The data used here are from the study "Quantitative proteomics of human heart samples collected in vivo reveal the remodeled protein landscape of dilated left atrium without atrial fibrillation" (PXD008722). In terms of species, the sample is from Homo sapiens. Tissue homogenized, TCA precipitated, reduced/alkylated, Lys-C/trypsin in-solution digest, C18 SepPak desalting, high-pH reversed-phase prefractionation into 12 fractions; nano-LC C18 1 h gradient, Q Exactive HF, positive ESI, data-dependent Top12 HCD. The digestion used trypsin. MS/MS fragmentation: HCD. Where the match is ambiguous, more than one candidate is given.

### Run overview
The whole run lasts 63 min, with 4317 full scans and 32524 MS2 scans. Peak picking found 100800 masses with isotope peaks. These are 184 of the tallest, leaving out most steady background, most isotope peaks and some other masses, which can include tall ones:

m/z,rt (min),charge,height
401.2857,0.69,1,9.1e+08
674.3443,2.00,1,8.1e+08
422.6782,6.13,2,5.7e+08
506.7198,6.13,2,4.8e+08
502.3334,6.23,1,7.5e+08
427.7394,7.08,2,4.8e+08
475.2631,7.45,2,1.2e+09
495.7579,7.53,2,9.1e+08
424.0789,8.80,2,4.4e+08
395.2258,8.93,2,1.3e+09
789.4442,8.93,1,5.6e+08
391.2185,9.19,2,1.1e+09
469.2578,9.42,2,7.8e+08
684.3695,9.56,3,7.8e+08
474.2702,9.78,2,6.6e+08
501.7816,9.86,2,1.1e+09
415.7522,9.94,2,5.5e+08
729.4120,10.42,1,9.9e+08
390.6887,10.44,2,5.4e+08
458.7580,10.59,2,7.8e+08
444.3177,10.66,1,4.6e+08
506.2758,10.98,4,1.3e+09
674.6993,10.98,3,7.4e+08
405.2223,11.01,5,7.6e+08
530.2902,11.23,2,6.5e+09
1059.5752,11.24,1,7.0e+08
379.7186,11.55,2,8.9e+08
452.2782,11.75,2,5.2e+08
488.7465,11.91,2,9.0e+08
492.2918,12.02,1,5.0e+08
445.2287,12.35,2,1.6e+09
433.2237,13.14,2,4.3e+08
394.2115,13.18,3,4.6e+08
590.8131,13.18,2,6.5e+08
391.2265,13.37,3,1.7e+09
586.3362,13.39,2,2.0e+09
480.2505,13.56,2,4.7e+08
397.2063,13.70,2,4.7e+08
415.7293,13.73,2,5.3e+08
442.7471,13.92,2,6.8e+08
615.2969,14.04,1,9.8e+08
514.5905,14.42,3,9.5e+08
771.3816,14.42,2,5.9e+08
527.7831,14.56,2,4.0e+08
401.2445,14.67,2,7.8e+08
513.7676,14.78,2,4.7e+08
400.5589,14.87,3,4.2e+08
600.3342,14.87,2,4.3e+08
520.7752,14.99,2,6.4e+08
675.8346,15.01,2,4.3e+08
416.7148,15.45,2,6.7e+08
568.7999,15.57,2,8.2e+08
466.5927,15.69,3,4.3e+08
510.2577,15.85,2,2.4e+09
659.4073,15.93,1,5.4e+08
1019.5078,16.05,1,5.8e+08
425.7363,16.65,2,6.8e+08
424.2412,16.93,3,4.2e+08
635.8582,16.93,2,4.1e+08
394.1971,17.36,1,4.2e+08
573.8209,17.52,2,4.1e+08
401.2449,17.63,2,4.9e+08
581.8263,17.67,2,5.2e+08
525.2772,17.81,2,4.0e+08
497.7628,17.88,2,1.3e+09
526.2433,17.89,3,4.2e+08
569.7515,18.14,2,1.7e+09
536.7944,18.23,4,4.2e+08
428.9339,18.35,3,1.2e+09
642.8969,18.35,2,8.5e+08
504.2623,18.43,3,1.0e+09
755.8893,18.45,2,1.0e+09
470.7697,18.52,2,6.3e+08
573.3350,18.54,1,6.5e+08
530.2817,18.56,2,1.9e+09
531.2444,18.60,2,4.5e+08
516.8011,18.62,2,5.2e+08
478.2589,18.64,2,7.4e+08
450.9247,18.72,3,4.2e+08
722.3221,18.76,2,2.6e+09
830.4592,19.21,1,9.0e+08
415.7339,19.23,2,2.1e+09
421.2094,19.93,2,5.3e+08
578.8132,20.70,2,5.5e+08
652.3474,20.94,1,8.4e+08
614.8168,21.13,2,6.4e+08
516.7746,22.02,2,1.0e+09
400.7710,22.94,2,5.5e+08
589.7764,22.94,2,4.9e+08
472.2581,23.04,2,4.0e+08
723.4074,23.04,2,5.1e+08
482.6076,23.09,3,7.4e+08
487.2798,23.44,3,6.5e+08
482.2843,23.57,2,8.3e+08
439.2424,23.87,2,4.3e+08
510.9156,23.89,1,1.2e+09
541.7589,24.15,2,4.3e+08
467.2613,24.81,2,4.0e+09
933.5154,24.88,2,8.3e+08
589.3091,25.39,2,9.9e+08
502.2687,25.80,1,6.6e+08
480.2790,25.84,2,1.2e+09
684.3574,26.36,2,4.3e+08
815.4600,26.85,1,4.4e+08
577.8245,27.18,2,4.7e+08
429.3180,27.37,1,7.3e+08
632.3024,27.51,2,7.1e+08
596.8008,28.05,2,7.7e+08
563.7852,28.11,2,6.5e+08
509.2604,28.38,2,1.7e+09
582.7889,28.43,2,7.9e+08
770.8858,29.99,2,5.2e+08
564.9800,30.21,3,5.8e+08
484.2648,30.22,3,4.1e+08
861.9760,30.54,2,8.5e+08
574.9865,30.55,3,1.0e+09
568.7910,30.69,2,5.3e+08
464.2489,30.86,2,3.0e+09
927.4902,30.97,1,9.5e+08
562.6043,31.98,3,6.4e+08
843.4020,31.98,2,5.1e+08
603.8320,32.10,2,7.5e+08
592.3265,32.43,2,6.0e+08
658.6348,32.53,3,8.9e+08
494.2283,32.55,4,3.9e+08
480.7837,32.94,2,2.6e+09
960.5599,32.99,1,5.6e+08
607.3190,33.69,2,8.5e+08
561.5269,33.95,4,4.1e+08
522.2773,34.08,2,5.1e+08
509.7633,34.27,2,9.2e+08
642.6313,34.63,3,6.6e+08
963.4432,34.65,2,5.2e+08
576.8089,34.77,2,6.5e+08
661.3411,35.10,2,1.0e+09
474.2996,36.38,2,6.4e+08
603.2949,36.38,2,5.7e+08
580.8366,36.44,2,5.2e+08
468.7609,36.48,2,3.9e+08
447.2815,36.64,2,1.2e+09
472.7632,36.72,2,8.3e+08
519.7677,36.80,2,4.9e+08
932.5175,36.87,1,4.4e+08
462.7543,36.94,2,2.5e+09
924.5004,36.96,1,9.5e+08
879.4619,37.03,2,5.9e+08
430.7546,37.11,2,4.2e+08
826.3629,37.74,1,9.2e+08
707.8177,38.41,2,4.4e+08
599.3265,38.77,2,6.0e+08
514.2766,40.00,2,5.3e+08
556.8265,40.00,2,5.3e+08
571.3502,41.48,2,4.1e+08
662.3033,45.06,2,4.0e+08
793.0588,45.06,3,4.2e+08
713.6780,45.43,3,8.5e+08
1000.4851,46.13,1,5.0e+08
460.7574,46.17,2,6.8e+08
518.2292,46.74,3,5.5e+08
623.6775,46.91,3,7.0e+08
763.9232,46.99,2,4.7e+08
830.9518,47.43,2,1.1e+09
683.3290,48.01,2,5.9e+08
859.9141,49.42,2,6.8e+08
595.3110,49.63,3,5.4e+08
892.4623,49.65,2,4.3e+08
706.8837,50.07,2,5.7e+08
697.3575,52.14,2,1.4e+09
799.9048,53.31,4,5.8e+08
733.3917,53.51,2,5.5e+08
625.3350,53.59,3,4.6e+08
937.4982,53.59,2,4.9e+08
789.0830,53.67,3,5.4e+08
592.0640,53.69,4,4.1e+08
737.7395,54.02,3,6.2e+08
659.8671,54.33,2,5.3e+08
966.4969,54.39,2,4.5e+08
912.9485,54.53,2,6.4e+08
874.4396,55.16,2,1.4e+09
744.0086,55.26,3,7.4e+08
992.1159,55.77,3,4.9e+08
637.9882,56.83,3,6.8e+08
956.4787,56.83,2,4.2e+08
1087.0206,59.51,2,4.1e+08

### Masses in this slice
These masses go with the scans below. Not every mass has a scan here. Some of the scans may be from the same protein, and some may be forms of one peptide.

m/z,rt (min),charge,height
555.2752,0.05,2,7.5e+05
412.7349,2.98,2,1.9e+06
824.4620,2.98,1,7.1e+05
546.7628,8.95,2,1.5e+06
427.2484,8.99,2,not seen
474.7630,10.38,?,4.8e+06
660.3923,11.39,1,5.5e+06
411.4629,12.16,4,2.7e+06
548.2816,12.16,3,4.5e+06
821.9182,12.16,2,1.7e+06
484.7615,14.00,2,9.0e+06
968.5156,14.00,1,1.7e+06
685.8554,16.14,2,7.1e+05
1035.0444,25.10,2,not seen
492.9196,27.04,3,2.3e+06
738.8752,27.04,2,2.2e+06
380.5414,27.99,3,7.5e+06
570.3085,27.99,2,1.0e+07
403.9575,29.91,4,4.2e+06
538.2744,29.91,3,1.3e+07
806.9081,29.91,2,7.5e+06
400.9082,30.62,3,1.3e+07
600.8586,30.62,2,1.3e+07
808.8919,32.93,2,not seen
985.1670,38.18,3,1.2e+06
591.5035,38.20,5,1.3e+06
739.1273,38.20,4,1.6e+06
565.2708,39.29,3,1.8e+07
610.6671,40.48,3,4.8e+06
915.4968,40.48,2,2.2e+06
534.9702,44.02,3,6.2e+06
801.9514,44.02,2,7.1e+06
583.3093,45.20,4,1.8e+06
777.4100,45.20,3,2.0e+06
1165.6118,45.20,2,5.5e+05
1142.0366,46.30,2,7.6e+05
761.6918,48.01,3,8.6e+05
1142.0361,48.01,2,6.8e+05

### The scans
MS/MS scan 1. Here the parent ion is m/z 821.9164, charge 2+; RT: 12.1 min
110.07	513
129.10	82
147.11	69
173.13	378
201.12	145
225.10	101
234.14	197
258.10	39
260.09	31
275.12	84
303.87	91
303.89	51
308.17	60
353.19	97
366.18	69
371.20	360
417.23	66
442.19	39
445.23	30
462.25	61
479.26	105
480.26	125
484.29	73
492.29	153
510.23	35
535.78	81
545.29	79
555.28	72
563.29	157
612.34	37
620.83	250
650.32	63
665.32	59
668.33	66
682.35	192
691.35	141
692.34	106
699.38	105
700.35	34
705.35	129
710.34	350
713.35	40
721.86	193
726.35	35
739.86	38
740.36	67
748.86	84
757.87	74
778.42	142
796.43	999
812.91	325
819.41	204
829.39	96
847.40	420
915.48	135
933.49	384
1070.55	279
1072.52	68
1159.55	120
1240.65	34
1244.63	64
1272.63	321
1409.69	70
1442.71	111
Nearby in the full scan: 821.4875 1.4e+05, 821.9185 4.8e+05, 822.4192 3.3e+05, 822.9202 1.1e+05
What each peak is: y1 (147.11) | y2 (234.14) | y3 (371.20) | y4 (484.29) | y5 (612.34) | y6 (699.38) | y7 (796.43) | y8 (933.49) | y9 (1070.55) | y9++ (535.78) | y11 (1240.65) | y11++ (620.83) | y13 (1442.71) | y13++ (721.86) | b2 (201.12) | b7 (710.34) | b8 (847.40) | b11 (1159.55) | b12 (1272.63) | b13 (1409.69) | b13++ (705.35) | b14++ (748.86) | y1-H2O (129.10) | y3-H2O (353.19) | y6-NH3 (682.35) | y7-H2O (778.42) | y8-H2O (915.48) | b5-H2O (442.19) | b6-H2O (555.28) | b7-H2O (692.34) | b8-H2O (829.39) | b14-H2O++ (739.86) | b14-NH3++ (740.36) | a2 (173.13) | a8 (819.41) | a12 (1244.63) | precursor-H2O++ (812.91) | int HS (225.10) | int SDG (260.09) | int HH (275.12) | int GLH (308.17) | int GLHH (445.23) | int PSQLH (563.29) | int PSQLHS (650.32) | H immonium (110.07)
Top hit: TVSDGLHHPSQLHSK (0.99)

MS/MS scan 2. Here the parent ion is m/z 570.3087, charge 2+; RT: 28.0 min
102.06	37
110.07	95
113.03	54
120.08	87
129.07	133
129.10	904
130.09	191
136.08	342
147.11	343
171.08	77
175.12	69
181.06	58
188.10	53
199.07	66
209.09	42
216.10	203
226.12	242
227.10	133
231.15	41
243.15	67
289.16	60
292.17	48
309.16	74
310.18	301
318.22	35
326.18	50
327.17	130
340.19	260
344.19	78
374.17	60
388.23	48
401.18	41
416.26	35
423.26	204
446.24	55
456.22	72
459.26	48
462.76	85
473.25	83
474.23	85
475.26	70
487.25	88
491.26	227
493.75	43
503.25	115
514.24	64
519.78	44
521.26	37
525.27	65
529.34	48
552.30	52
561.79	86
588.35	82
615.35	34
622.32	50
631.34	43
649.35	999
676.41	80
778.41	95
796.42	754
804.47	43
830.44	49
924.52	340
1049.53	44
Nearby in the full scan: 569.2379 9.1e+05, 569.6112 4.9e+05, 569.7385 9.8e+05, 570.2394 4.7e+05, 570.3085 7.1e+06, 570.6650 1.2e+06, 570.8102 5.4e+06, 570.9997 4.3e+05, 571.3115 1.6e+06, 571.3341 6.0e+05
What each peak is: y1 (147.11) | y2 (310.18) | y3 (423.26) | y4 (552.30) | y5 (649.35) | y6 (796.42) | y7 (924.52) | y7++ (462.76) | y8++ (519.78) | b2 (216.10) | b3 (344.19) | b4 (491.26) | b7 (830.44) | y1-H2O (129.10) | y1-NH3 (130.09) | y2-H2O (292.17) | y5-H2O (631.34) | y6-H2O (778.41) | b2-NH3 (199.07) | b3-H2O (326.18) | b3-NH3 (327.17) | b4-H2O (473.25) | b4-NH3 (474.23) | a2 (188.10) | precursor-NH3++ (561.79) | int PE-H2O (209.09) | int PE (227.10) | int NK (243.15) | int PEL (340.19) | int FPE (374.17) | int FPEL (487.25) | int PELY (503.25) | E immonium (102.06) | F immonium (120.08) | Y immonium (136.08)
Top hit: TNKFPELYK (0.99)

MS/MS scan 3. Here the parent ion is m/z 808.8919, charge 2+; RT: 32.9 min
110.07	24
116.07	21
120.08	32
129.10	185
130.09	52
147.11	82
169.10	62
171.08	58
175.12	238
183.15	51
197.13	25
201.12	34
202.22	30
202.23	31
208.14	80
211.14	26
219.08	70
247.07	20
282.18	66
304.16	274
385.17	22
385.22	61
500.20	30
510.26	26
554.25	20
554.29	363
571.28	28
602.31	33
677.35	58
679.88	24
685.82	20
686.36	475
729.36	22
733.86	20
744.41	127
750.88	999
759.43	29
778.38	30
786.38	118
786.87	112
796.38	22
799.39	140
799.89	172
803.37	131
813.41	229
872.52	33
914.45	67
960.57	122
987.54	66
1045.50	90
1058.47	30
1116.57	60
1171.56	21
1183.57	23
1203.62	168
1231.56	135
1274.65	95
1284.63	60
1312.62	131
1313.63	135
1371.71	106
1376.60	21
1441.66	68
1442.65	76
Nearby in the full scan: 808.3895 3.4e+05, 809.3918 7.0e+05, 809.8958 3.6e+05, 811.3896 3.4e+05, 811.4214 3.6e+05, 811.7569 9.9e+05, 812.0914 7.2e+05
What each peak is: y1 (175.12) | y2 (304.16) | y7 (813.41) | y8 (914.45) | y9 (1045.50) | y11 (1231.56) | y13++ (750.88) | b3 (385.22) | b5 (571.28) | b7 (803.37) | b11 (1183.57) | b12 (1312.62) | b13 (1441.66) | y7-NH3 (796.38) | y12-NH3++ (685.82) | a2 (201.12) | a12 (1284.63) | precursor-H2O++ (799.39) | int PPSVE (510.26) | precursor-H2O++ M+1 (799.89) | b12 M+1 (1313.63) | b13 M+1 (1442.65)
Top hit: DLRGEMTPPSVEER at M+1 (0.99)

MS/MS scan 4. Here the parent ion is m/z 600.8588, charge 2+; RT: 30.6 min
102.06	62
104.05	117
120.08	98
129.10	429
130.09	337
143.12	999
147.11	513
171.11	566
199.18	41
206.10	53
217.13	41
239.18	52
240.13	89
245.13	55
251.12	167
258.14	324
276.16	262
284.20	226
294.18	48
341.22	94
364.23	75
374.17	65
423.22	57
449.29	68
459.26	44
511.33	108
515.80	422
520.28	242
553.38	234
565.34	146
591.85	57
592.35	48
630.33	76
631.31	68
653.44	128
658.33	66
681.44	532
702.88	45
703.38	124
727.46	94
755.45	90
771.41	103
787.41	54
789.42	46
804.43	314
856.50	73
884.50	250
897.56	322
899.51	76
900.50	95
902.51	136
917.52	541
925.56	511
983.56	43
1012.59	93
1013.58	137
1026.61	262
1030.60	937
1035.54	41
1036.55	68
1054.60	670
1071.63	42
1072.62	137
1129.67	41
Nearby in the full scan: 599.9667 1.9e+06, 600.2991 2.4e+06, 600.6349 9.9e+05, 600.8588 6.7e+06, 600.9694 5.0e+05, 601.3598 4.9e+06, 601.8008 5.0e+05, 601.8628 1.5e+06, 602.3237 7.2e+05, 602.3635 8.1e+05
What each peak is: y1 (147.11) | y2 (276.16) | y3 (423.22) | y4 (520.28) | y6 (804.43) | y7 (917.52) | y7++ (459.26) | y8 (1030.60) | y8++ (515.80) | y9 (1129.67) | y9++ (565.34) | b2 (171.11) | b3 (284.20) | b5 (553.38) | b6 (681.44) | b6++ (341.22) | b8 (925.56) | b9 (1054.60) | y1-H2O (129.10) | y1-NH3 (130.09) | y2-H2O (258.14) | y5-H2O (630.33) | y5-NH3 (631.31) | y6-NH3 (787.41) | y7-H2O (899.51) | y7-NH3 (900.50) | y8-H2O (1012.59) | y8-NH3 (1013.58) | a2 (143.12) | a6 (653.44) | a8 (897.56) | a9 (1026.61) | precursor-H2O++ (591.85) | precursor-NH3++ (592.35) | int PF-CO (217.13) | int PF (245.13) | int PFE (374.17) | int LLRQ (511.33) | E immonium (102.06) | F immonium (120.08)
Top hit: AVLLRQPFEK (0.99)

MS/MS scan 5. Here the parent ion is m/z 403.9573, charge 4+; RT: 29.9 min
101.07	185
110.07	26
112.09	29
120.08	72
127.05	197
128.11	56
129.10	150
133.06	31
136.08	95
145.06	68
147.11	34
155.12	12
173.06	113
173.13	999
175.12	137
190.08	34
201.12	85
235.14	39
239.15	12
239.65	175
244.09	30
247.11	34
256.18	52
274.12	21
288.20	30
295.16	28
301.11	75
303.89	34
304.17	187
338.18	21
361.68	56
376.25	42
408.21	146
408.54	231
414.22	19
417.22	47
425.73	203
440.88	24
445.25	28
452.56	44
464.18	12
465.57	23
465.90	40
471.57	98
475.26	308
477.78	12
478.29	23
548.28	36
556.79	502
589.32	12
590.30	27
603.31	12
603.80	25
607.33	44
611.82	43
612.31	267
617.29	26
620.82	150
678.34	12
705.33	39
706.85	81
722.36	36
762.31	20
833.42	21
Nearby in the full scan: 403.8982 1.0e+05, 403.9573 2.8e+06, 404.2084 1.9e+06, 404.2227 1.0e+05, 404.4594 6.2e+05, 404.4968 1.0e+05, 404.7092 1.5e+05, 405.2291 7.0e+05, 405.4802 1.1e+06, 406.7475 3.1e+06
What each peak is: y1 (175.12) | y3 (478.29) | y3++ (239.65) | y4 (607.33) | y4++ (304.17) | y5 (722.36) | y5++ (361.68) | y6++ (425.73) | y7++ (475.26) | y8++ (556.79) | y9++ (620.82) | y9+++ (414.22) | y10++ (678.34) | y10+++ (452.56) | y11++ (706.85) | y11+++ (471.57) | b2 (201.12) | y4-H2O (589.32) | y4-NH3 (590.30) | y4-H2O++ (295.16) | y5-NH3 (705.33) | y6-NH3 (833.42) | y6-NH3++ (417.22) | y8-NH3++ (548.28) | y9-H2O++ (611.82) | y9-NH3++ (612.31) | a2 (173.13) | int GD-CO (145.06) | int GD (173.06) | int DQ (244.09) | int GDQ (301.11) | int GDQY (464.18) | Q immonium (101.07) | R-NH3 immonium (112.09) | F immonium (120.08) | Y immonium (136.08)
Top hit: SLGDQYVKDEFRR (0.99)

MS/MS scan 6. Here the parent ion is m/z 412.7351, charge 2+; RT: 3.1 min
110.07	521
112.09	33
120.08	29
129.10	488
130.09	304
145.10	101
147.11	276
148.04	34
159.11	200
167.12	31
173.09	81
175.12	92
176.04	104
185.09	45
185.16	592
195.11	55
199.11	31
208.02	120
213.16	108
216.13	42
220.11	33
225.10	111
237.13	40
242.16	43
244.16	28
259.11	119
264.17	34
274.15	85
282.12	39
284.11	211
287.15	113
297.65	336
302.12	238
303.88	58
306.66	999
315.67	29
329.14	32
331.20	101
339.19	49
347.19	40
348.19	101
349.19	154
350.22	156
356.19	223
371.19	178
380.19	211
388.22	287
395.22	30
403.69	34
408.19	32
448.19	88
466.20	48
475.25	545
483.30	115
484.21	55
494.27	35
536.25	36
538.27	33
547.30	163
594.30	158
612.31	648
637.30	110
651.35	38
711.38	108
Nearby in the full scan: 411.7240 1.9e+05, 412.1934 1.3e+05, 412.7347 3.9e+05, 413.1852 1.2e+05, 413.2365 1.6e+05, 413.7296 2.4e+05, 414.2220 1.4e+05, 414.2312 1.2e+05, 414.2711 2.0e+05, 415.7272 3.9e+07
What each peak is: y1 (147.11) | y3 (331.20) | y4 (388.22) | y5 (475.25) | y6 (612.31) | y6++ (306.66) | y7 (711.38) | y7++ (356.19) | b2 (213.16) | b3 (350.22) | b5 (494.27) | y1-H2O (129.10) | y1-NH3 (130.09) | y2-H2O (216.13) | y4-NH3 (371.19) | y6-H2O (594.30) | y6-H2O++ (297.65) | y7-H2O++ (347.19) | a2 (185.16) | int PS (185.09) | int HS (225.10) | int VH (237.13) | int HSG (282.12) | int SGPS (329.14) | H immonium (110.07)
Top hit: LVHSGPSK (0.99)

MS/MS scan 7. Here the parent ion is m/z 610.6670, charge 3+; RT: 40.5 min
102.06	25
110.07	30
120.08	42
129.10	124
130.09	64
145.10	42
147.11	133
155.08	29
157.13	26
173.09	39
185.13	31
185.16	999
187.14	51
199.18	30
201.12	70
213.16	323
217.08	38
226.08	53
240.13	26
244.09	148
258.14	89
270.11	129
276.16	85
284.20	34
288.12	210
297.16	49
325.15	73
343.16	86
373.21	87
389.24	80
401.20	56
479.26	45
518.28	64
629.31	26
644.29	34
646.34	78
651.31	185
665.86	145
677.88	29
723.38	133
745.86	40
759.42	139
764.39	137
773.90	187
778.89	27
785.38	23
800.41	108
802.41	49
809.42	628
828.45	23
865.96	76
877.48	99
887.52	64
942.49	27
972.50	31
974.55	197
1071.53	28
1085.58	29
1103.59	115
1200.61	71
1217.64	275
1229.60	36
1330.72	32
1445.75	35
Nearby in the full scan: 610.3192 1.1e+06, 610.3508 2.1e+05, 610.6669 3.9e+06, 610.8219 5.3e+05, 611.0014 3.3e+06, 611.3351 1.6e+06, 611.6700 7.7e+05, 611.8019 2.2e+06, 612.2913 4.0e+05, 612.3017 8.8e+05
What each peak is: y1 (147.11) | y2 (276.16) | y3 (389.24) | y4 (518.28) | y5 (646.34) | y6 (759.42) | y7 (887.52) | y8 (974.55) | y9 (1103.59) | y10 (1217.64) | y11 (1330.72) | y11++ (665.86) | y12 (1445.75) | y12++ (723.38) | y13++ (773.90) | y14++ (809.42) | y15++ (865.96) | b2 (213.16) | b3 (284.20) | y1-H2O (129.10) | y1-NH3 (130.09) | y2-H2O (258.14) | y5-NH3 (629.31) | y8-NH3++ (479.26) | y9-H2O (1085.58) | y10-NH3 (1200.61) | y14-H2O++ (800.41) | a2 (185.16) | int AT-CO (145.10) | int AT-H2O (155.08) | int IA-CO (157.13) | int AT (173.09) | int IA (185.13) | int TD (217.08) | int ATD-H2O (270.11) | int ATD (288.12) | int IATD (401.20) | E immonium (102.06)
Top hit: VIATDINESKLQELEK (0.99)
Looks chimeric with: ENVLIGDGAGFK (2+), giving b2 (244.09) | b3 (343.16) | y7 (651.31) | y8 (764.39) | y9 (877.48)

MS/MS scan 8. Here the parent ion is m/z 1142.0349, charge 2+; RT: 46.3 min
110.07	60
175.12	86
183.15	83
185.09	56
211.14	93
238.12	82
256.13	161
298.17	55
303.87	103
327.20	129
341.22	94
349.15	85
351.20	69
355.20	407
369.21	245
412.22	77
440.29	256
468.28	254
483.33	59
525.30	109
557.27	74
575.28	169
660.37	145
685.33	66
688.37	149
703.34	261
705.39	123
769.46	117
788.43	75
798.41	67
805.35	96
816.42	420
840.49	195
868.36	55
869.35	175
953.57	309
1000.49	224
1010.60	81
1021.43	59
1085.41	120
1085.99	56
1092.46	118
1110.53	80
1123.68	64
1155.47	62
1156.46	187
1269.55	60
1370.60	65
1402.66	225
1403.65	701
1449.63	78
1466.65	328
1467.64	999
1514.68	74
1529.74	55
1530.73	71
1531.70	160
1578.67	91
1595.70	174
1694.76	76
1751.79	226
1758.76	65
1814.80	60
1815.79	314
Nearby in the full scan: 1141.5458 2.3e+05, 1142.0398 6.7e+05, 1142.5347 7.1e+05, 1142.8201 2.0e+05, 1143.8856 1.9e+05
What each peak is: y1 (175.12) | y7 (869.35) | y10 (1156.46) | y11 (1269.55) | y12 (1370.60) | y13 (1467.64) | y14 (1595.70) | y15 (1758.76) | y16 (1815.79) | b2 (211.14) | b3 (298.17) | b4 (369.21) | b5 (468.28) | b6 (525.30) | b7 (688.37) | b8 (816.42) | y7-CH4SO (805.35) | y10-CH4SO (1092.46) | y13-CH4SO (1403.65) | y13-H2O (1449.63) | y14-CH4SO (1531.70) | y14-NH3 (1578.67) | y15-CH4SO (1694.76) | y16-CH4SO (1751.79) | b4-H2O (351.20) | b8-H2O (798.41) | a2 (183.15) | a4 (341.22) | a5 (440.29) | a7 (660.37) | a8 (788.43) | int PSA-H2O (238.12) | int PSA (256.13) | int GYQ (349.15) | int PSAV (355.20) | int PSAVG (412.22) | int PSAVGY (575.28)
Top hit: IPSAVGYQPTLATDMGTM[Oxidation]Q[Deamidated]ER (0.45) / IPSAVGYQPTLATDM[Oxidation]GTMQ[Deamidated]ER (0.45)
Same sequence; the site is what is uncertain.

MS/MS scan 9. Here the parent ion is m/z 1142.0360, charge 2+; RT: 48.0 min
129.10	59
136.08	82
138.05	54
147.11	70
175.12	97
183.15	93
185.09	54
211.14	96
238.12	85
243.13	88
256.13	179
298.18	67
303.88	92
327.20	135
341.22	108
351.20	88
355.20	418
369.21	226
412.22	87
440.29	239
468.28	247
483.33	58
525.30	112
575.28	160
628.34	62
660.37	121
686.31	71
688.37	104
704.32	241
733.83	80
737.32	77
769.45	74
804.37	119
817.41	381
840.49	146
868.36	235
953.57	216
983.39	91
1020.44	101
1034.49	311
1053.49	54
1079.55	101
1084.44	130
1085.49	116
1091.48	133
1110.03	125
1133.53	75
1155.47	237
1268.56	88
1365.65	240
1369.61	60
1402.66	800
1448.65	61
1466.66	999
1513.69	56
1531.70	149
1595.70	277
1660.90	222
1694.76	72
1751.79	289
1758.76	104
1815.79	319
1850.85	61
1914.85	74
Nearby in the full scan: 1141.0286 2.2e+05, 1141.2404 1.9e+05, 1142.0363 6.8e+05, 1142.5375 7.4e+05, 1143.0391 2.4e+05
What each peak is: y1 (175.12) | y6 (737.32) | y7 (868.36) | y8 (983.39) | y9 (1084.44) | y10 (1155.47) | y11 (1268.56) | y12 (1369.61) | y13 (1466.66) | y13++ (733.83) | y14 (1595.70) | y15 (1758.76) | y16 (1815.79) | y17 (1914.85) | y20++ (1085.49) | b2 (211.14) | b3 (298.18) | b4 (369.21) | b5 (468.28) | b6 (525.30) | b7 (688.37) | b8 (817.41) | y7-CH4SO (804.37) | y9-CH4SO (1020.44) | y10-CH4SO (1091.48) | y13-CH4SO (1402.66) | y13-H2O (1448.65) | y14-CH4SO (1531.70) | y15-CH4SO (1694.76) | y16-CH4SO (1751.79) | y17-CH4SO (1850.85) | y20-CH4SO++ (1053.49) | b4-H2O (351.20) | a2 (183.15) | a4 (341.22) | a5 (440.29) | a7 (660.37) | precursor-CH4SO++ (1110.03) | int PS (185.09) | int PSA-H2O (238.12) | int PSA (256.13) | int PSAV (355.20) | int PSAVG (412.22) | int PSAVGY (575.28) | Y immonium (136.08)
Top hit: IPSAVGYQ[Deamidated]PTLATDMGTM[Oxidation]QER (0.95)

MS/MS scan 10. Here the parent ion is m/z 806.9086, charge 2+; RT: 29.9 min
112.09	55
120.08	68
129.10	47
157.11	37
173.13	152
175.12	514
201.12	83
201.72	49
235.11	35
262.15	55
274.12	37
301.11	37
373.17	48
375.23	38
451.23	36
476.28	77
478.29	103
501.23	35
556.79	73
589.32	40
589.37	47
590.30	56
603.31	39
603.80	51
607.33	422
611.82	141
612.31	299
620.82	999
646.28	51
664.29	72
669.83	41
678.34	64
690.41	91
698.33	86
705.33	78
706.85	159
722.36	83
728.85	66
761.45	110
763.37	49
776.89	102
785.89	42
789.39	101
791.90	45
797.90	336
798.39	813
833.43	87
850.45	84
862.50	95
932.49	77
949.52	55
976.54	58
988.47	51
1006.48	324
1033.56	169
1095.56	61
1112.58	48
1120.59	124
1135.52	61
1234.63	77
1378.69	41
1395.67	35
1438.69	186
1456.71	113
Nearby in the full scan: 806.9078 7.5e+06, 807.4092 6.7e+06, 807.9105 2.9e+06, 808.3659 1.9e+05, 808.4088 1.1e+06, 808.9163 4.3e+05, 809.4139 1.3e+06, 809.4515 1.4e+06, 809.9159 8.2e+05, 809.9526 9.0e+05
Same neutral mass as scan 5, in a different charge state and at about the same time. Recurring here: that scan's y1, y3, y4, y5, y8++, y9++, y10++ and y11++.
What each peak is: y1 (175.12) | y3 (478.29) | y4 (607.33) | y5 (722.36) | y6 (850.45) | y7 (949.52) | y8 (1112.58) | y8++ (556.79) | y9++ (620.82) | y10++ (678.34) | y11++ (706.85) | b2 (201.12) | b4 (373.17) | b5 (501.23) | b6 (664.29) | b9 (1006.48) | b10 (1135.52) | b12 (1438.69) | y1-H2O (157.11) | y4-H2O (589.32) | y4-NH3 (590.30) | y5-NH3 (705.33) | y6-NH3 (833.43) | y7-NH3 (932.49) | y8-NH3 (1095.56) | y9-H2O++ (611.82) | y9-NH3++ (612.31) | y10-NH3++ (669.83) | y11-NH3 (1395.67) | y11-NH3++ (698.33) | b6-H2O (646.28) | b9-H2O (988.47) | a2 (173.13) | precursor-H2O++ (797.90) | precursor-NH3++ (798.39) | int GDQ (301.11) | R-NH3 immonium (112.09) | F immonium (120.08)
Top hit: SLGDQYVKDEFRR (0.99)
Looks chimeric with: FSGSNSGNTATLTISR (2+), giving b2 (235.11) | y2 (262.15) | y3 (375.23) | y4 (476.28) | y5 (589.37) | y6 (690.41) | y7 (761.45) | y8 (862.50) | y9 (976.54) | y10 (1033.56) | y11 (1120.59) | y12 (1234.63) | y14 (1378.69)

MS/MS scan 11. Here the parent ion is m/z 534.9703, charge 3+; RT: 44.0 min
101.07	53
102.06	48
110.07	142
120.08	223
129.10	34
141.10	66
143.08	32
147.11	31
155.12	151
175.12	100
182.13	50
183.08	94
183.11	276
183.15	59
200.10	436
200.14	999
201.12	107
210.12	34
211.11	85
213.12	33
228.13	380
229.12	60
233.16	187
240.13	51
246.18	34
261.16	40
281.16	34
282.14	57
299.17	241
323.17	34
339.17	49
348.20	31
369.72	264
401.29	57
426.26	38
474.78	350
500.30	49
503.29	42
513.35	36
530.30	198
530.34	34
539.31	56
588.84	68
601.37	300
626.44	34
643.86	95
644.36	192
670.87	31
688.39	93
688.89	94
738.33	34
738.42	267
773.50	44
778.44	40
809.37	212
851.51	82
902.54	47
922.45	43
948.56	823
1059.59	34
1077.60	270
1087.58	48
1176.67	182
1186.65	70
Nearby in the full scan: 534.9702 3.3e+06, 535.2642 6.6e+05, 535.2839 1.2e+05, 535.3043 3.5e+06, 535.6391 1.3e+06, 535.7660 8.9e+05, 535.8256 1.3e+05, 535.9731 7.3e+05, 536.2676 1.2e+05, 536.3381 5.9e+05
What each peak is: y1 (175.12) | y3 (401.29) | y5 (601.37) | y6 (738.42) | y6++ (369.72) | y7 (851.51) | y7++ (426.26) | y8 (948.56) | y8++ (474.78) | y9 (1077.60) | y9++ (539.31) | y10 (1176.67) | y10++ (588.84) | y12++ (688.39) | b2 (228.13) | b3 (299.17) | y9-H2O (1059.59) | y9-H2O++ (530.30) | y11-H2O++ (643.86) | y11-NH3++ (644.36) | b2-H2O (210.12) | b2-NH3 (211.11) | b3-H2O (281.16) | b3-NH3 (282.14) | a2 (200.14) | int AQ (200.10) | int VE-CO (201.12) | int VE (229.12) | int PLH (348.20) | Q immonium (101.07) | E immonium (102.06) | H immonium (110.07) | y12++ M+1 (688.89)
Top hit: NLAQVEPLHAEILR (0.99)

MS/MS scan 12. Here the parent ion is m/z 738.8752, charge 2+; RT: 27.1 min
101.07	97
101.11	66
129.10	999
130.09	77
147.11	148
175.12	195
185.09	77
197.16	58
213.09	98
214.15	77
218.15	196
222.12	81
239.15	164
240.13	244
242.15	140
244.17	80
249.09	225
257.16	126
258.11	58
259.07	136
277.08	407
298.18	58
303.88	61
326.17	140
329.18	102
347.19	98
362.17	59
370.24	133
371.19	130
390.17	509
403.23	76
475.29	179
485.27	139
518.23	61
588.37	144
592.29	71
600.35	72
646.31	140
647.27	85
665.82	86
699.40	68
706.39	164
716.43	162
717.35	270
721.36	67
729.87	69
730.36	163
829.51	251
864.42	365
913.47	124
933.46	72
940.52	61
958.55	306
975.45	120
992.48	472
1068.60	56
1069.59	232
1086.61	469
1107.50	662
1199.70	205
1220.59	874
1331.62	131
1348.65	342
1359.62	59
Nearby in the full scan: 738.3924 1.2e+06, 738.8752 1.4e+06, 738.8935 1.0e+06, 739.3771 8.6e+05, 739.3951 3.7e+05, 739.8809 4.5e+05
What each peak is: y1 (175.12) | y3 (403.23) | y5 (646.31) | y6 (717.35) | y7 (864.42) | y8 (992.48) | y9 (1107.50) | y10 (1220.59) | y11 (1348.65) | b2 (257.16) | b3 (370.24) | b4 (485.27) | y8-NH3 (975.45) | y11-NH3 (1331.62) | y11-H2O++ (665.82) | b2-H2O (239.15) | b2-NH3 (240.13) | a1 (101.11) | precursor-H2O++ (729.87) | precursor-NH3++ (730.36) | int QI-CO (214.15) | int QI (242.15) | Q immonium (101.07)
Top hit: KQIDQFANEVER (0.99)
Looks chimeric with: M[Oxidation]ELQEIQLKEAK (2+), giving y1 (147.11) | y2 (218.15) | b2 (277.08) | y3 (347.19) | b3 (390.17) | y4 (475.29) | b4 (518.23) | y5 (588.37) | b5 (647.27) | y6 (716.43) | y7 (829.51) | y8 (958.55) | y9 (1086.61) | y10 (1199.70)

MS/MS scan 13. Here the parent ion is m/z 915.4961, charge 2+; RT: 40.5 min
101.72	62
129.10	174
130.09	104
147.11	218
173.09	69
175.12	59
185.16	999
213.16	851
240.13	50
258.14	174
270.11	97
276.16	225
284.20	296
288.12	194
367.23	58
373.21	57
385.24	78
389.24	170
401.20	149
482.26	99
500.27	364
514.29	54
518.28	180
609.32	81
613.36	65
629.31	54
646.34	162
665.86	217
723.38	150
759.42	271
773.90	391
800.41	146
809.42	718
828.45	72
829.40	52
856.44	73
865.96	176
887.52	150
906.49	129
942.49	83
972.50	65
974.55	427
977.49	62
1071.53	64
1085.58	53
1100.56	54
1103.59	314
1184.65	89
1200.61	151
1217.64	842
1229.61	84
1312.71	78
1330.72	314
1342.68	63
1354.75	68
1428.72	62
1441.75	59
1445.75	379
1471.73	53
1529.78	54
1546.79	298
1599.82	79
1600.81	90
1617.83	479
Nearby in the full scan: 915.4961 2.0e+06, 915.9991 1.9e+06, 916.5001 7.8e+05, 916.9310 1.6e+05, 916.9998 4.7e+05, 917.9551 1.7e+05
Same neutral mass as scan 7, at another charge and at about the same time. The peaks in common include that scan's y10, y11, y11++, y12, y12++, y13++, y14++ and y15++.
What each peak is: y1 (147.11) | y2 (276.16) | y3 (389.24) | y4 (518.28) | y5 (646.34) | y6 (759.42) | y7 (887.52) | y8 (974.55) | y9 (1103.59) | y10 (1217.64) | y10++ (609.32) | y11 (1330.72) | y11++ (665.86) | y12 (1445.75) | y12++ (723.38) | y13 (1546.79) | y13++ (773.90) | y14 (1617.83) | y14++ (809.42) | y15++ (865.96) | b2 (213.16) | b3 (284.20) | b4 (385.24) | b5 (500.27) | b6 (613.36) | b8 (856.44) | b11 (1184.65) | b12 (1312.71) | b13 (1441.75) | y1-H2O (129.10) | y1-NH3 (130.09) | y2-H2O (258.14) | y5-NH3 (629.31) | y9-H2O (1085.58) | y10-NH3 (1200.61) | y12-NH3 (1428.72) | y13-NH3 (1529.78) | y14-H2O (1599.82) | y14-NH3 (1600.81) | y14-H2O++ (800.41) | b4-H2O (367.23) | b5-H2O (482.26) | a2 (185.16) | a8 (828.45) | precursor-H2O++ (906.49) | int AT (173.09) | int ATD-H2O (270.11) | int ATD (288.12) | int IATD (401.20)
Top hit: VIATDINESKLQELEK (0.99)

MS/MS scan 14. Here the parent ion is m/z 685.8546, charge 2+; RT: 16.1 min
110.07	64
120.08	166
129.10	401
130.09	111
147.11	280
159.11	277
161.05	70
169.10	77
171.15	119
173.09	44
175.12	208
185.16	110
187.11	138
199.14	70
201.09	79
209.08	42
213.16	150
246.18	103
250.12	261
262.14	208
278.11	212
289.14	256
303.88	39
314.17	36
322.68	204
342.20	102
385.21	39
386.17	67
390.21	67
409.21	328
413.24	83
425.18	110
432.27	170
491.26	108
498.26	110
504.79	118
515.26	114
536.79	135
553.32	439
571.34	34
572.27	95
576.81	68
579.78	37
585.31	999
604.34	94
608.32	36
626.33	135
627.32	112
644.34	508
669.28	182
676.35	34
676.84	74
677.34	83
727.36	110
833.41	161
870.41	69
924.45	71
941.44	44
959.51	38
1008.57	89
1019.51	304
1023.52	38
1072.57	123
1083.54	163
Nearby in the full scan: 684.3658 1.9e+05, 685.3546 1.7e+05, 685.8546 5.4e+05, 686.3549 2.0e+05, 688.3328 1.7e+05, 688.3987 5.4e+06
What each peak is: y1 (175.12) | y3 (432.27) | y5 (644.34) | y10++ (515.26) | y11++ (579.78) | b2 (213.16) | b3 (342.20) | b4 (413.24) | b8 (727.36) | y5-H2O (626.33) | y5-NH3 (627.32) | y8-NH3 (870.41) | y9-NH3 (941.44) | a2 (185.16) | precursor-H2O++ (676.84) | precursor-NH3++ (677.34) | int LEA (314.17) | int LEAA (385.21)
Top hit: VLEAAGADPDTRR (0.99)

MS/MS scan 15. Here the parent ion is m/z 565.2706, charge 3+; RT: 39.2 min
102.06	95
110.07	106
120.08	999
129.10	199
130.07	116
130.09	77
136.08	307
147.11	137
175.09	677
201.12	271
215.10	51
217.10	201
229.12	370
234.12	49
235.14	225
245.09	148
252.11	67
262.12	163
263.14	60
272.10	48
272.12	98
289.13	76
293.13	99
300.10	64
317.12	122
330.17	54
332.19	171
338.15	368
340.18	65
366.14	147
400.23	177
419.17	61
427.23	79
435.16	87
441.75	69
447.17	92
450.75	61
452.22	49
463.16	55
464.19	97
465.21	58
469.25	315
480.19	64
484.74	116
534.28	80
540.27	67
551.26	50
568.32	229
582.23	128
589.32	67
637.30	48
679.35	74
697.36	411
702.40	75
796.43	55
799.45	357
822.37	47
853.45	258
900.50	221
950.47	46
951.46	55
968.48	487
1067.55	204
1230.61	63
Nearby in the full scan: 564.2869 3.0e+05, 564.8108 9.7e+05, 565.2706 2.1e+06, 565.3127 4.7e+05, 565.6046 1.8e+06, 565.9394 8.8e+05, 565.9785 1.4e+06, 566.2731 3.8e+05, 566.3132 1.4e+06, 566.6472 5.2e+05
What each peak is: -
Top hit: not identified

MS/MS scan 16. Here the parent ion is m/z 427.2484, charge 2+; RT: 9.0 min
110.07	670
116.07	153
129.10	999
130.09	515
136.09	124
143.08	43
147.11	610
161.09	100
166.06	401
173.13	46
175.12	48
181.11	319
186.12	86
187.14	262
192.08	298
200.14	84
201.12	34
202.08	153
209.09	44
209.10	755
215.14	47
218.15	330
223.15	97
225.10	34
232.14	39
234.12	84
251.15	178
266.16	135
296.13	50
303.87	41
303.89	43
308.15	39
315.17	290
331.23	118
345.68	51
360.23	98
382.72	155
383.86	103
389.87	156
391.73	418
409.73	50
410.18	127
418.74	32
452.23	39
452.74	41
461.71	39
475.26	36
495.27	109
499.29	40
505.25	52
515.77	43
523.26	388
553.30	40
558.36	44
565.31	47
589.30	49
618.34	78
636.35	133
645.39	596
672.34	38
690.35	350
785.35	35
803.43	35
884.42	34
What each peak is: y1 (147.11) | y2 (218.15) | y3 (331.23) | y5 (558.36) | y6 (645.39) | y7++ (391.73) | b2 (209.10) | b3 (296.13) | b4 (410.18) | b5 (523.26) | b6 (636.35) | y1-H2O (129.10) | y1-NH3 (130.09) | y2-H2O (200.14) | y2-NH3 (201.12) | y7-H2O++ (382.72) | b5-H2O (505.25) | b6-H2O (618.34) | b7-NH3 (690.35) | b7-NH3++ (345.68) | a2 (181.11) | a5 (495.27) | int SN (202.08) | int HS (225.10) | int SNL (315.17) | int HSNL (452.23) | H immonium (110.07)
Top hit: AHSNLLAK (0.99)

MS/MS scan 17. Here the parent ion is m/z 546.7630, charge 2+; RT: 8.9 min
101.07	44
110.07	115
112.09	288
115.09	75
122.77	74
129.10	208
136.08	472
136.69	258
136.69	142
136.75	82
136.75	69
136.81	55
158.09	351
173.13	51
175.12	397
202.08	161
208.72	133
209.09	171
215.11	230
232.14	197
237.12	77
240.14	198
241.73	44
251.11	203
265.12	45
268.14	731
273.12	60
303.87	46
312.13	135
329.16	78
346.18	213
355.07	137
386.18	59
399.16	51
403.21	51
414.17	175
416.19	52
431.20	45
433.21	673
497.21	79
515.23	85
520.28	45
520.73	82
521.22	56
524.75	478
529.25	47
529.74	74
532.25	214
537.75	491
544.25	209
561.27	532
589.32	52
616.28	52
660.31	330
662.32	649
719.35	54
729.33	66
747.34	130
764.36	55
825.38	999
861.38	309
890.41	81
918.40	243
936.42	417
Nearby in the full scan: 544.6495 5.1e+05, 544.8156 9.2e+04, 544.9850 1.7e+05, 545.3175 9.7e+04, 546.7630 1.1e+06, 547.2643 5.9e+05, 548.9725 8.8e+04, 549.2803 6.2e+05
What each peak is: y1 (175.12) | y2 (232.14) | y3 (346.18) | y4 (433.21) | y5 (561.27) | y6 (662.32) | y7 (825.38) | b2 (268.14) | b3 (431.20) | b4 (532.25) | b5 (660.31) | b6 (747.34) | b7 (861.38) | b8 (918.40) | y1-NH3 (158.09) | y2-NH3 (215.11) | y3-NH3 (329.16) | y4-NH3 (416.19) | y5-NH3 (544.25) | b2-NH3 (251.11) | b3-NH3 (414.17) | b4-NH3 (515.23) | b6-H2O (729.33) | a2 (240.14) | a3 (403.21) | a6 (719.35) | a8 (890.41) | precursor-H2O++ (537.75) | int SN (202.08) | int YT-CO (237.12) | int YT (265.12) | Q immonium (101.07) | R-NH3 immonium (112.09) | Y immonium (136.08)
Top hit: [Gln->pyro-Glu]-QRYTQSNGR (0.99)

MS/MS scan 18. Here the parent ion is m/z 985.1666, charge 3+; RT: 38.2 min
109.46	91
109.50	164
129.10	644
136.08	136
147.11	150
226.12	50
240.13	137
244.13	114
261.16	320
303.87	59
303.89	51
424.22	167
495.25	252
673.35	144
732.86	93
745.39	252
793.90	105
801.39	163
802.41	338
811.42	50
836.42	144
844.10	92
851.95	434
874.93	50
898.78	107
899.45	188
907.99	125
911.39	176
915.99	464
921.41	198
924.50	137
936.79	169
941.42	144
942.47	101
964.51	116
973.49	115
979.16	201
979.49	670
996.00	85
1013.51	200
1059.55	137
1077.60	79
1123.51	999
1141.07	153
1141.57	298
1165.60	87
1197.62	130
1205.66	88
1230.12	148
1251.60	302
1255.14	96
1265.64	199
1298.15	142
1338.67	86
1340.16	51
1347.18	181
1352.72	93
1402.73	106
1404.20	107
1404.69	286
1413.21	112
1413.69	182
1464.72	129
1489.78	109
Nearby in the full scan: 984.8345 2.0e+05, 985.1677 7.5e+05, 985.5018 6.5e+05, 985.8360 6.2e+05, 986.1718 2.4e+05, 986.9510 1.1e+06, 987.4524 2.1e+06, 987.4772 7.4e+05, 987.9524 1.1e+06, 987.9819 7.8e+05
What each peak is: y1 (147.11) | y2 (261.16) | y3 (424.22) | y4 (495.25) | y9 (1123.51) | y10 (1251.60) | y12 (1464.72) | y12++ (732.86) | y13++ (801.39) | y14++ (874.93) | y17++ (1059.55) | y18++ (1141.07) | y19++ (1197.62) | y21++ (1298.15) | y22+++ (899.45) | y23++ (1413.21) | y23+++ (942.47) | b6 (673.35) | b7 (836.42) | b8 (964.51) | b9 (1077.60) | b10 (1205.66) | b11 (1352.72) | b12 (1489.78) | b12++ (745.39) | b13++ (802.41) | b14++ (851.95) | b15++ (915.99) | b19++ (1165.60) | b20++ (1230.12) | b21++ (1265.64) | b22++ (1347.18) | b23++ (1404.20) | y1-H2O (129.10) | y2-NH3 (244.13) | y22-NH3++ (1340.16) | y23-NH3++ (1404.69) | b2-H2O (240.13) | b13-NH3++ (793.90) | b22-NH3++ (1338.67) | precursor-H2O+++ (979.16) | precursor-NH3+++ (979.49) | Y immonium (136.08) | y18++ M+1 (1141.57)
Top hit: KETSNLYKLQFHNVKPEC[Carbamidomethyl]LEAYNK (0.99)

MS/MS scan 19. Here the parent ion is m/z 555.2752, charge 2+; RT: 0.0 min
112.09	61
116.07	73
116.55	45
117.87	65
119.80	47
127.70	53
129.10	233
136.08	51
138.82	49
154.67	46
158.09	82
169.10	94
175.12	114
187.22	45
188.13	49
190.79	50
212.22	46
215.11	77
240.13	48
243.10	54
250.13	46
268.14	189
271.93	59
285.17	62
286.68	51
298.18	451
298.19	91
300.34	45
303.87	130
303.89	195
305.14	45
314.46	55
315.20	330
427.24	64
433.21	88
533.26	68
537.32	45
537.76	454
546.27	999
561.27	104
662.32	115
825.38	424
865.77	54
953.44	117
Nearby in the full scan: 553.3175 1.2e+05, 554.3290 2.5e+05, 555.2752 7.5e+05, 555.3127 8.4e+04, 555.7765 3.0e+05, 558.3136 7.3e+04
Relative to scan 17, the neutral mass is about 17.02 Da heavier. The peaks in common include that scan's y1, y4, y5, y6 and y7. Shifted by that mass: that scan's b2 to 285.17.
What each peak is: y1 (175.12) | y4 (433.21) | y5 (561.27) | y6 (662.32) | y7 (825.38) | b2 (285.17) | y1-NH3 (158.09) | y2-NH3 (215.11) | b2-NH3 (268.14) | precursor-H2O++ (546.27) | R-NH3 immonium (112.09) | Y immonium (136.08)
Top hit: QRYTQSNGR (0.99)

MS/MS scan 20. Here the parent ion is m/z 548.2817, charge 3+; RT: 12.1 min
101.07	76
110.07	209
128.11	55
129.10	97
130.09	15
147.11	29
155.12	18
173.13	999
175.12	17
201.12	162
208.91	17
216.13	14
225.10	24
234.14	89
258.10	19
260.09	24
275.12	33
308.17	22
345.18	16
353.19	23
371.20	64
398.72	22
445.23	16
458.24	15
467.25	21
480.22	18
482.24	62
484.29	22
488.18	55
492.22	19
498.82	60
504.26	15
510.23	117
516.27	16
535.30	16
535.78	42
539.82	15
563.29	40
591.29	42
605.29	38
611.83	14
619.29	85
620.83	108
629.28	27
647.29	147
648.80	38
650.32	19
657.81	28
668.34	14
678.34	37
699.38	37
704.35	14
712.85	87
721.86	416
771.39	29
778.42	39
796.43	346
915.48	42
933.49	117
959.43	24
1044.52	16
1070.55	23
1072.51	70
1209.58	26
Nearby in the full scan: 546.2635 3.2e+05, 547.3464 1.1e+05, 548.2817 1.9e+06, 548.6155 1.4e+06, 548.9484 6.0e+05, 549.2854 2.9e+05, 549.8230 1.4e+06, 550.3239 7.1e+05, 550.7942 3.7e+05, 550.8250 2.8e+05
The same neutral mass as scan 1, at another charge and at about the same time. Recurring here: scan 1's y4, y6, y7, y8, y9, y9++, y11++ and y13++.
What each peak is: y1 (147.11) | y2 (234.14) | y3 (371.20) | y4 (484.29) | y6 (699.38) | y7 (796.43) | y7++ (398.72) | y8 (933.49) | y8++ (467.25) | y9 (1070.55) | y9++ (535.78) | y11++ (620.83) | y12++ (678.34) | y13++ (721.86) | y14++ (771.39) | b2 (201.12) | y1-H2O (129.10) | y1-NH3 (130.09) | y2-H2O (216.13) | y3-H2O (353.19) | y7-H2O (778.42) | y8-H2O (915.48) | y8-H2O++ (458.24) | y11-H2O++ (611.83) | y13-H2O++ (712.85) | a2 (173.13) | int HS (225.10) | int SDG (260.09) | int HH (275.12) | int GLH (308.17) | int GLHH (445.23) | int PSQLH (563.29) | int PSQLHS (650.32) | Q immonium (101.07) | H immonium (110.07)
Top hit: TVSDGLHHPSQLHSK (0.99)

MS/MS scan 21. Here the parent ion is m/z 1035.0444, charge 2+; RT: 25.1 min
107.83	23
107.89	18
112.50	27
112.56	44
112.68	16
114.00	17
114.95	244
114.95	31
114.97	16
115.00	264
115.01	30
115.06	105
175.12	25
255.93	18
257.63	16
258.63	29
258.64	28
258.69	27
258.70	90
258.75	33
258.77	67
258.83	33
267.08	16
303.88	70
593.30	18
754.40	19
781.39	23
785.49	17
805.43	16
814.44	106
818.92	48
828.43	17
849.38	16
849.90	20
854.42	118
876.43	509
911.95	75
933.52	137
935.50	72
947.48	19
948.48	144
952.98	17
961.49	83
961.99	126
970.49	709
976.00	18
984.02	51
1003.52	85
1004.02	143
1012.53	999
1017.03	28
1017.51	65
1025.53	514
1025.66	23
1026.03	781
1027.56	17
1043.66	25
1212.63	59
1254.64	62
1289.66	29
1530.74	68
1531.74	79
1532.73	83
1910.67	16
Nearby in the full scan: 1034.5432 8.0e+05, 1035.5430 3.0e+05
What each peak is: -
Top hit: no reliable match

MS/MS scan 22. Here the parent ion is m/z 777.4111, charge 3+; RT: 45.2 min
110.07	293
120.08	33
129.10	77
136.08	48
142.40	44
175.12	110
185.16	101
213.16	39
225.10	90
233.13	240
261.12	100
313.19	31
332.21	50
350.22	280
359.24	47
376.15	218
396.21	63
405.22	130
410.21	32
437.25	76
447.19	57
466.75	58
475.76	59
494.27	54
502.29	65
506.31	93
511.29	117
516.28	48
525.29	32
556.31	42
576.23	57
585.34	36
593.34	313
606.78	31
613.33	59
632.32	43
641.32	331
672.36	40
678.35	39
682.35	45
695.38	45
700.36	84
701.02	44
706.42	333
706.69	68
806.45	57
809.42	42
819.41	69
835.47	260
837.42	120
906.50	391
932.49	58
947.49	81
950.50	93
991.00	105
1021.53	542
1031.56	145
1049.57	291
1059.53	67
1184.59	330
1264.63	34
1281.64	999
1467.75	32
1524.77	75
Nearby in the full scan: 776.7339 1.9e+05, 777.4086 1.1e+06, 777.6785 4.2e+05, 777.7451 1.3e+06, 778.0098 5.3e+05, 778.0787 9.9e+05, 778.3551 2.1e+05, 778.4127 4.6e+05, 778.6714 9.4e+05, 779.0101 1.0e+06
Against scan 6, this peptide measures about 1505.76 Da heavier. Shared peaks include scan 6's b2, b3 and b5. Shifted by that mass, divided by the ion's charge: that scan's y6++ to 1059.53 (y20++ here).
What each peak is: y1 (175.12) | y3 (359.24) | y4 (506.31) | y5 (593.34) | y6 (706.42) | y7 (835.47) | y8 (906.50) | y9 (1021.53) | y10 (1184.59) | y11 (1281.64) | y11++ (641.32) | y13 (1467.75) | y14 (1524.77) | y18++ (947.49) | y19++ (991.00) | y20++ (1059.53) | y20+++ (706.69) | b2 (213.16) | b3 (350.22) | b4 (437.25) | b5 (494.27) | b7 (678.35) | b8 (806.45) | b10 (950.50) | b10++ (475.76) | b11 (1049.57) | b11++ (525.29) | y11-H2O++ (632.32) | y12-NH3++ (682.35) | b3-H2O (332.21) | b10-H2O (932.49) | b10-H2O++ (466.75) | b11-H2O (1031.56) | b11-H2O++ (516.28) | a2 (185.16) | int HS (225.10) | int PY-CO (233.13) | int PY (261.12) | int PSK (313.19) | int PYD (376.15) | int PYDA (447.19) | int PSKGSV (556.31) | int PYDAE (576.23) | H immonium (110.07) | F immonium (120.08) | Y immonium (136.08)
Top hit: LVHSGPSKGSVPYDAELSFALR (0.99)

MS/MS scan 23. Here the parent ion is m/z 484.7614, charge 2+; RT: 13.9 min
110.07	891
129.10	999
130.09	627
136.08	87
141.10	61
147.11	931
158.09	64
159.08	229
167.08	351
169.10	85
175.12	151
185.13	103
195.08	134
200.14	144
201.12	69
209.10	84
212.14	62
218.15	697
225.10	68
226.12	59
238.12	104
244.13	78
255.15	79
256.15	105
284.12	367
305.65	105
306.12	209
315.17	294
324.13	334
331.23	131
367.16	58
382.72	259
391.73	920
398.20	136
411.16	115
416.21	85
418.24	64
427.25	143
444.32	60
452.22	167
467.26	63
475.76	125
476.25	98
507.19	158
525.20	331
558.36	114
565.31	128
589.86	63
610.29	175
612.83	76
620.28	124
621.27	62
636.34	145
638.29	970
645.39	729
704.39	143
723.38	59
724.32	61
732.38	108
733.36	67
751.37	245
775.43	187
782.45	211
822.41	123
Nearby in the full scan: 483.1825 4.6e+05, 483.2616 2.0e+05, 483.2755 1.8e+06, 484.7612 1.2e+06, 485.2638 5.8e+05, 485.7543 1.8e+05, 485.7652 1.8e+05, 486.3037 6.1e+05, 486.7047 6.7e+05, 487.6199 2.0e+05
Relative to scan 16, this peptide measures about 115.03 Da heavier. The peaks in common include scan 16's y1, y2, y3, y5, y6 and y7++. Shifted by that mass: scan 16's b2 to 324.13 (b3 here), b3 to 411.16 (b4 here), b4 to 525.20 (b5 here), b5 to 638.29 (b6 here), b6 to 751.37 (b7 here).
What each peak is: y1 (147.11) | y2 (218.15) | y3 (331.23) | y4 (444.32) | y5 (558.36) | y6 (645.39) | y7 (782.45) | y7++ (391.73) | y8++ (427.25) | b3 (324.13) | b4 (411.16) | b5 (525.20) | b6 (638.29) | b7 (751.37) | b8 (822.41) | y1-H2O (129.10) | y1-NH3 (130.09) | y2-H2O (200.14) | y2-NH3 (201.12) | y7-H2O++ (382.72) | y8-H2O++ (418.24) | b3-H2O (306.12) | b5-H2O (507.19) | b6-H2O (620.28) | b7-H2O (733.36) | a2 (159.08) | a6 (610.29) | a7 (723.38) | precursor-H2O++ (475.76) | precursor-NH3++ (476.25) | int LA (185.13) | int AH (209.10) | int HS (225.10) | int SNL (315.17) | int HSNL (452.22) | H immonium (110.07)
Top hit: DAHSNLLAK (0.99)

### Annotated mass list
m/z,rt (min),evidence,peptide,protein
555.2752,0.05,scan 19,QRYTQSNGR,PSMA7
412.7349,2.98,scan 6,LVHSGPSK,SNTA1
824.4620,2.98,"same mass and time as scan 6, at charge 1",LVHSGPSK,SNTA1
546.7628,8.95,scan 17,[Gln->pyro-Glu]-QRYTQSNGR,PSMA7
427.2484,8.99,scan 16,AHSNLLAK,NIPSNAP2
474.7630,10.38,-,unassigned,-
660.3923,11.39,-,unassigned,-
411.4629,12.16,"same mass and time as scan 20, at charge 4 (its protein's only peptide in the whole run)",TVSDGLHHPSQLHSK,KIF13A (rests on one peptide)
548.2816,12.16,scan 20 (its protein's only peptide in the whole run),TVSDGLHHPSQLHSK,KIF13A (rests on one peptide)
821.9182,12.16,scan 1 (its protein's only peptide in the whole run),TVSDGLHHPSQLHSK,KIF13A (rests on one peptide)
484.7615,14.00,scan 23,DAHSNLLAK,NIPSNAP2
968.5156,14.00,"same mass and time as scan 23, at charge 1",DAHSNLLAK,NIPSNAP2
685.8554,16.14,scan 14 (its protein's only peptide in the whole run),VLEAAGADPDTRR,CNTNAP3B (or a close relative) (rests on one peptide)
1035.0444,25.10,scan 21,unassigned,-
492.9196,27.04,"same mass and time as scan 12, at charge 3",KQIDQFANEVER,BDH2
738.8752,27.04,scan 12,KQIDQFANEVER,BDH2
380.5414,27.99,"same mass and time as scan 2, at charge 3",TNKFPELYK,ABCA8
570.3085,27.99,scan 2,TNKFPELYK,ABCA8
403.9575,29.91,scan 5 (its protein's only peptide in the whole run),SLGDQYVKDEFRR,SDHAF3 (rests on one peptide)
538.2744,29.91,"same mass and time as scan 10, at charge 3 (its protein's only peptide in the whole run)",SLGDQYVKDEFRR,SDHAF3 (rests on one peptide)
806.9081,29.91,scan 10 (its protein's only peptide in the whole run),SLGDQYVKDEFRR,SDHAF3 (rests on one peptide)
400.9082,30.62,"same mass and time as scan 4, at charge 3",AVLLRQPFEK,SNTA1
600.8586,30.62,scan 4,AVLLRQPFEK,SNTA1
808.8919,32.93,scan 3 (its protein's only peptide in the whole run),DLRGEMTPPSVEER at M+1,ASPG (rests on one peptide)
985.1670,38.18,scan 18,KETSNLYKLQFHNVKPEC[Carbamidomethyl]LEAYNK,NIPSNAP2
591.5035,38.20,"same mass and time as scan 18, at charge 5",KETSNLYKLQFHNVKPEC[Carbamidomethyl]LEAYNK,NIPSNAP2
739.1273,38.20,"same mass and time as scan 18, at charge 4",KETSNLYKLQFHNVKPEC[Carbamidomethyl]LEAYNK,NIPSNAP2
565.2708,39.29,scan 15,unassigned,-
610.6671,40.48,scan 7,VIATDINESKLQELEK,BDH2
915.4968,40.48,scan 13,VIATDINESKLQELEK,BDH2
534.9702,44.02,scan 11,NLAQVEPLHAEILR,ABCA8
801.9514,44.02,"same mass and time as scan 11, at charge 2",NLAQVEPLHAEILR,ABCA8
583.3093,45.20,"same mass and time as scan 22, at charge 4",LVHSGPSKGSVPYDAELSFALR,SNTA1
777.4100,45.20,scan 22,LVHSGPSKGSVPYDAELSFALR,SNTA1
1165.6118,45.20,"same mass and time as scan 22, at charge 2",LVHSGPSKGSVPYDAELSFALR,SNTA1
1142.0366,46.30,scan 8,IPSAVGYQPTLATDMGTM[Oxidation]Q[Deamidated]ER (site uncertain),ATP5F1B
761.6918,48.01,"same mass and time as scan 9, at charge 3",IPSAVGYQ[Deamidated]PTLATDMGTM[Oxidation]QER,ATP5F1B
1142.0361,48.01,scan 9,IPSAVGYQ[Deamidated]PTLATDMGTM[Oxidation]QER,ATP5F1B

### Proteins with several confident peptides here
- Scans 2 and 11: 2 peptides of ABC-type organic anion transporter ABCA8 (ABCA8, O94911). These scans cover residues 755-763 and 1521-1534 of its 1621 residues.
- Scans 4, 6 and 22: 3 peptides of Alpha-1-syntrophin (SNTA1, Q13424). These scans cover residues 348-369 and 443-452 of its 505 residues.
- Scans 7, 12 and 13: 2 peptides of Dehydrogenase/reductase SDR family member 6 (BDH2, Q9BUT1). These scans cover residues 33-48 and 63-74 of its 245 residues.
- Scans 16, 18 and 23: 3 peptides of Protein NipSnap homolog 2 (NIPSNAP2, O75323). These scans cover residues 59-91 of its 286 residues.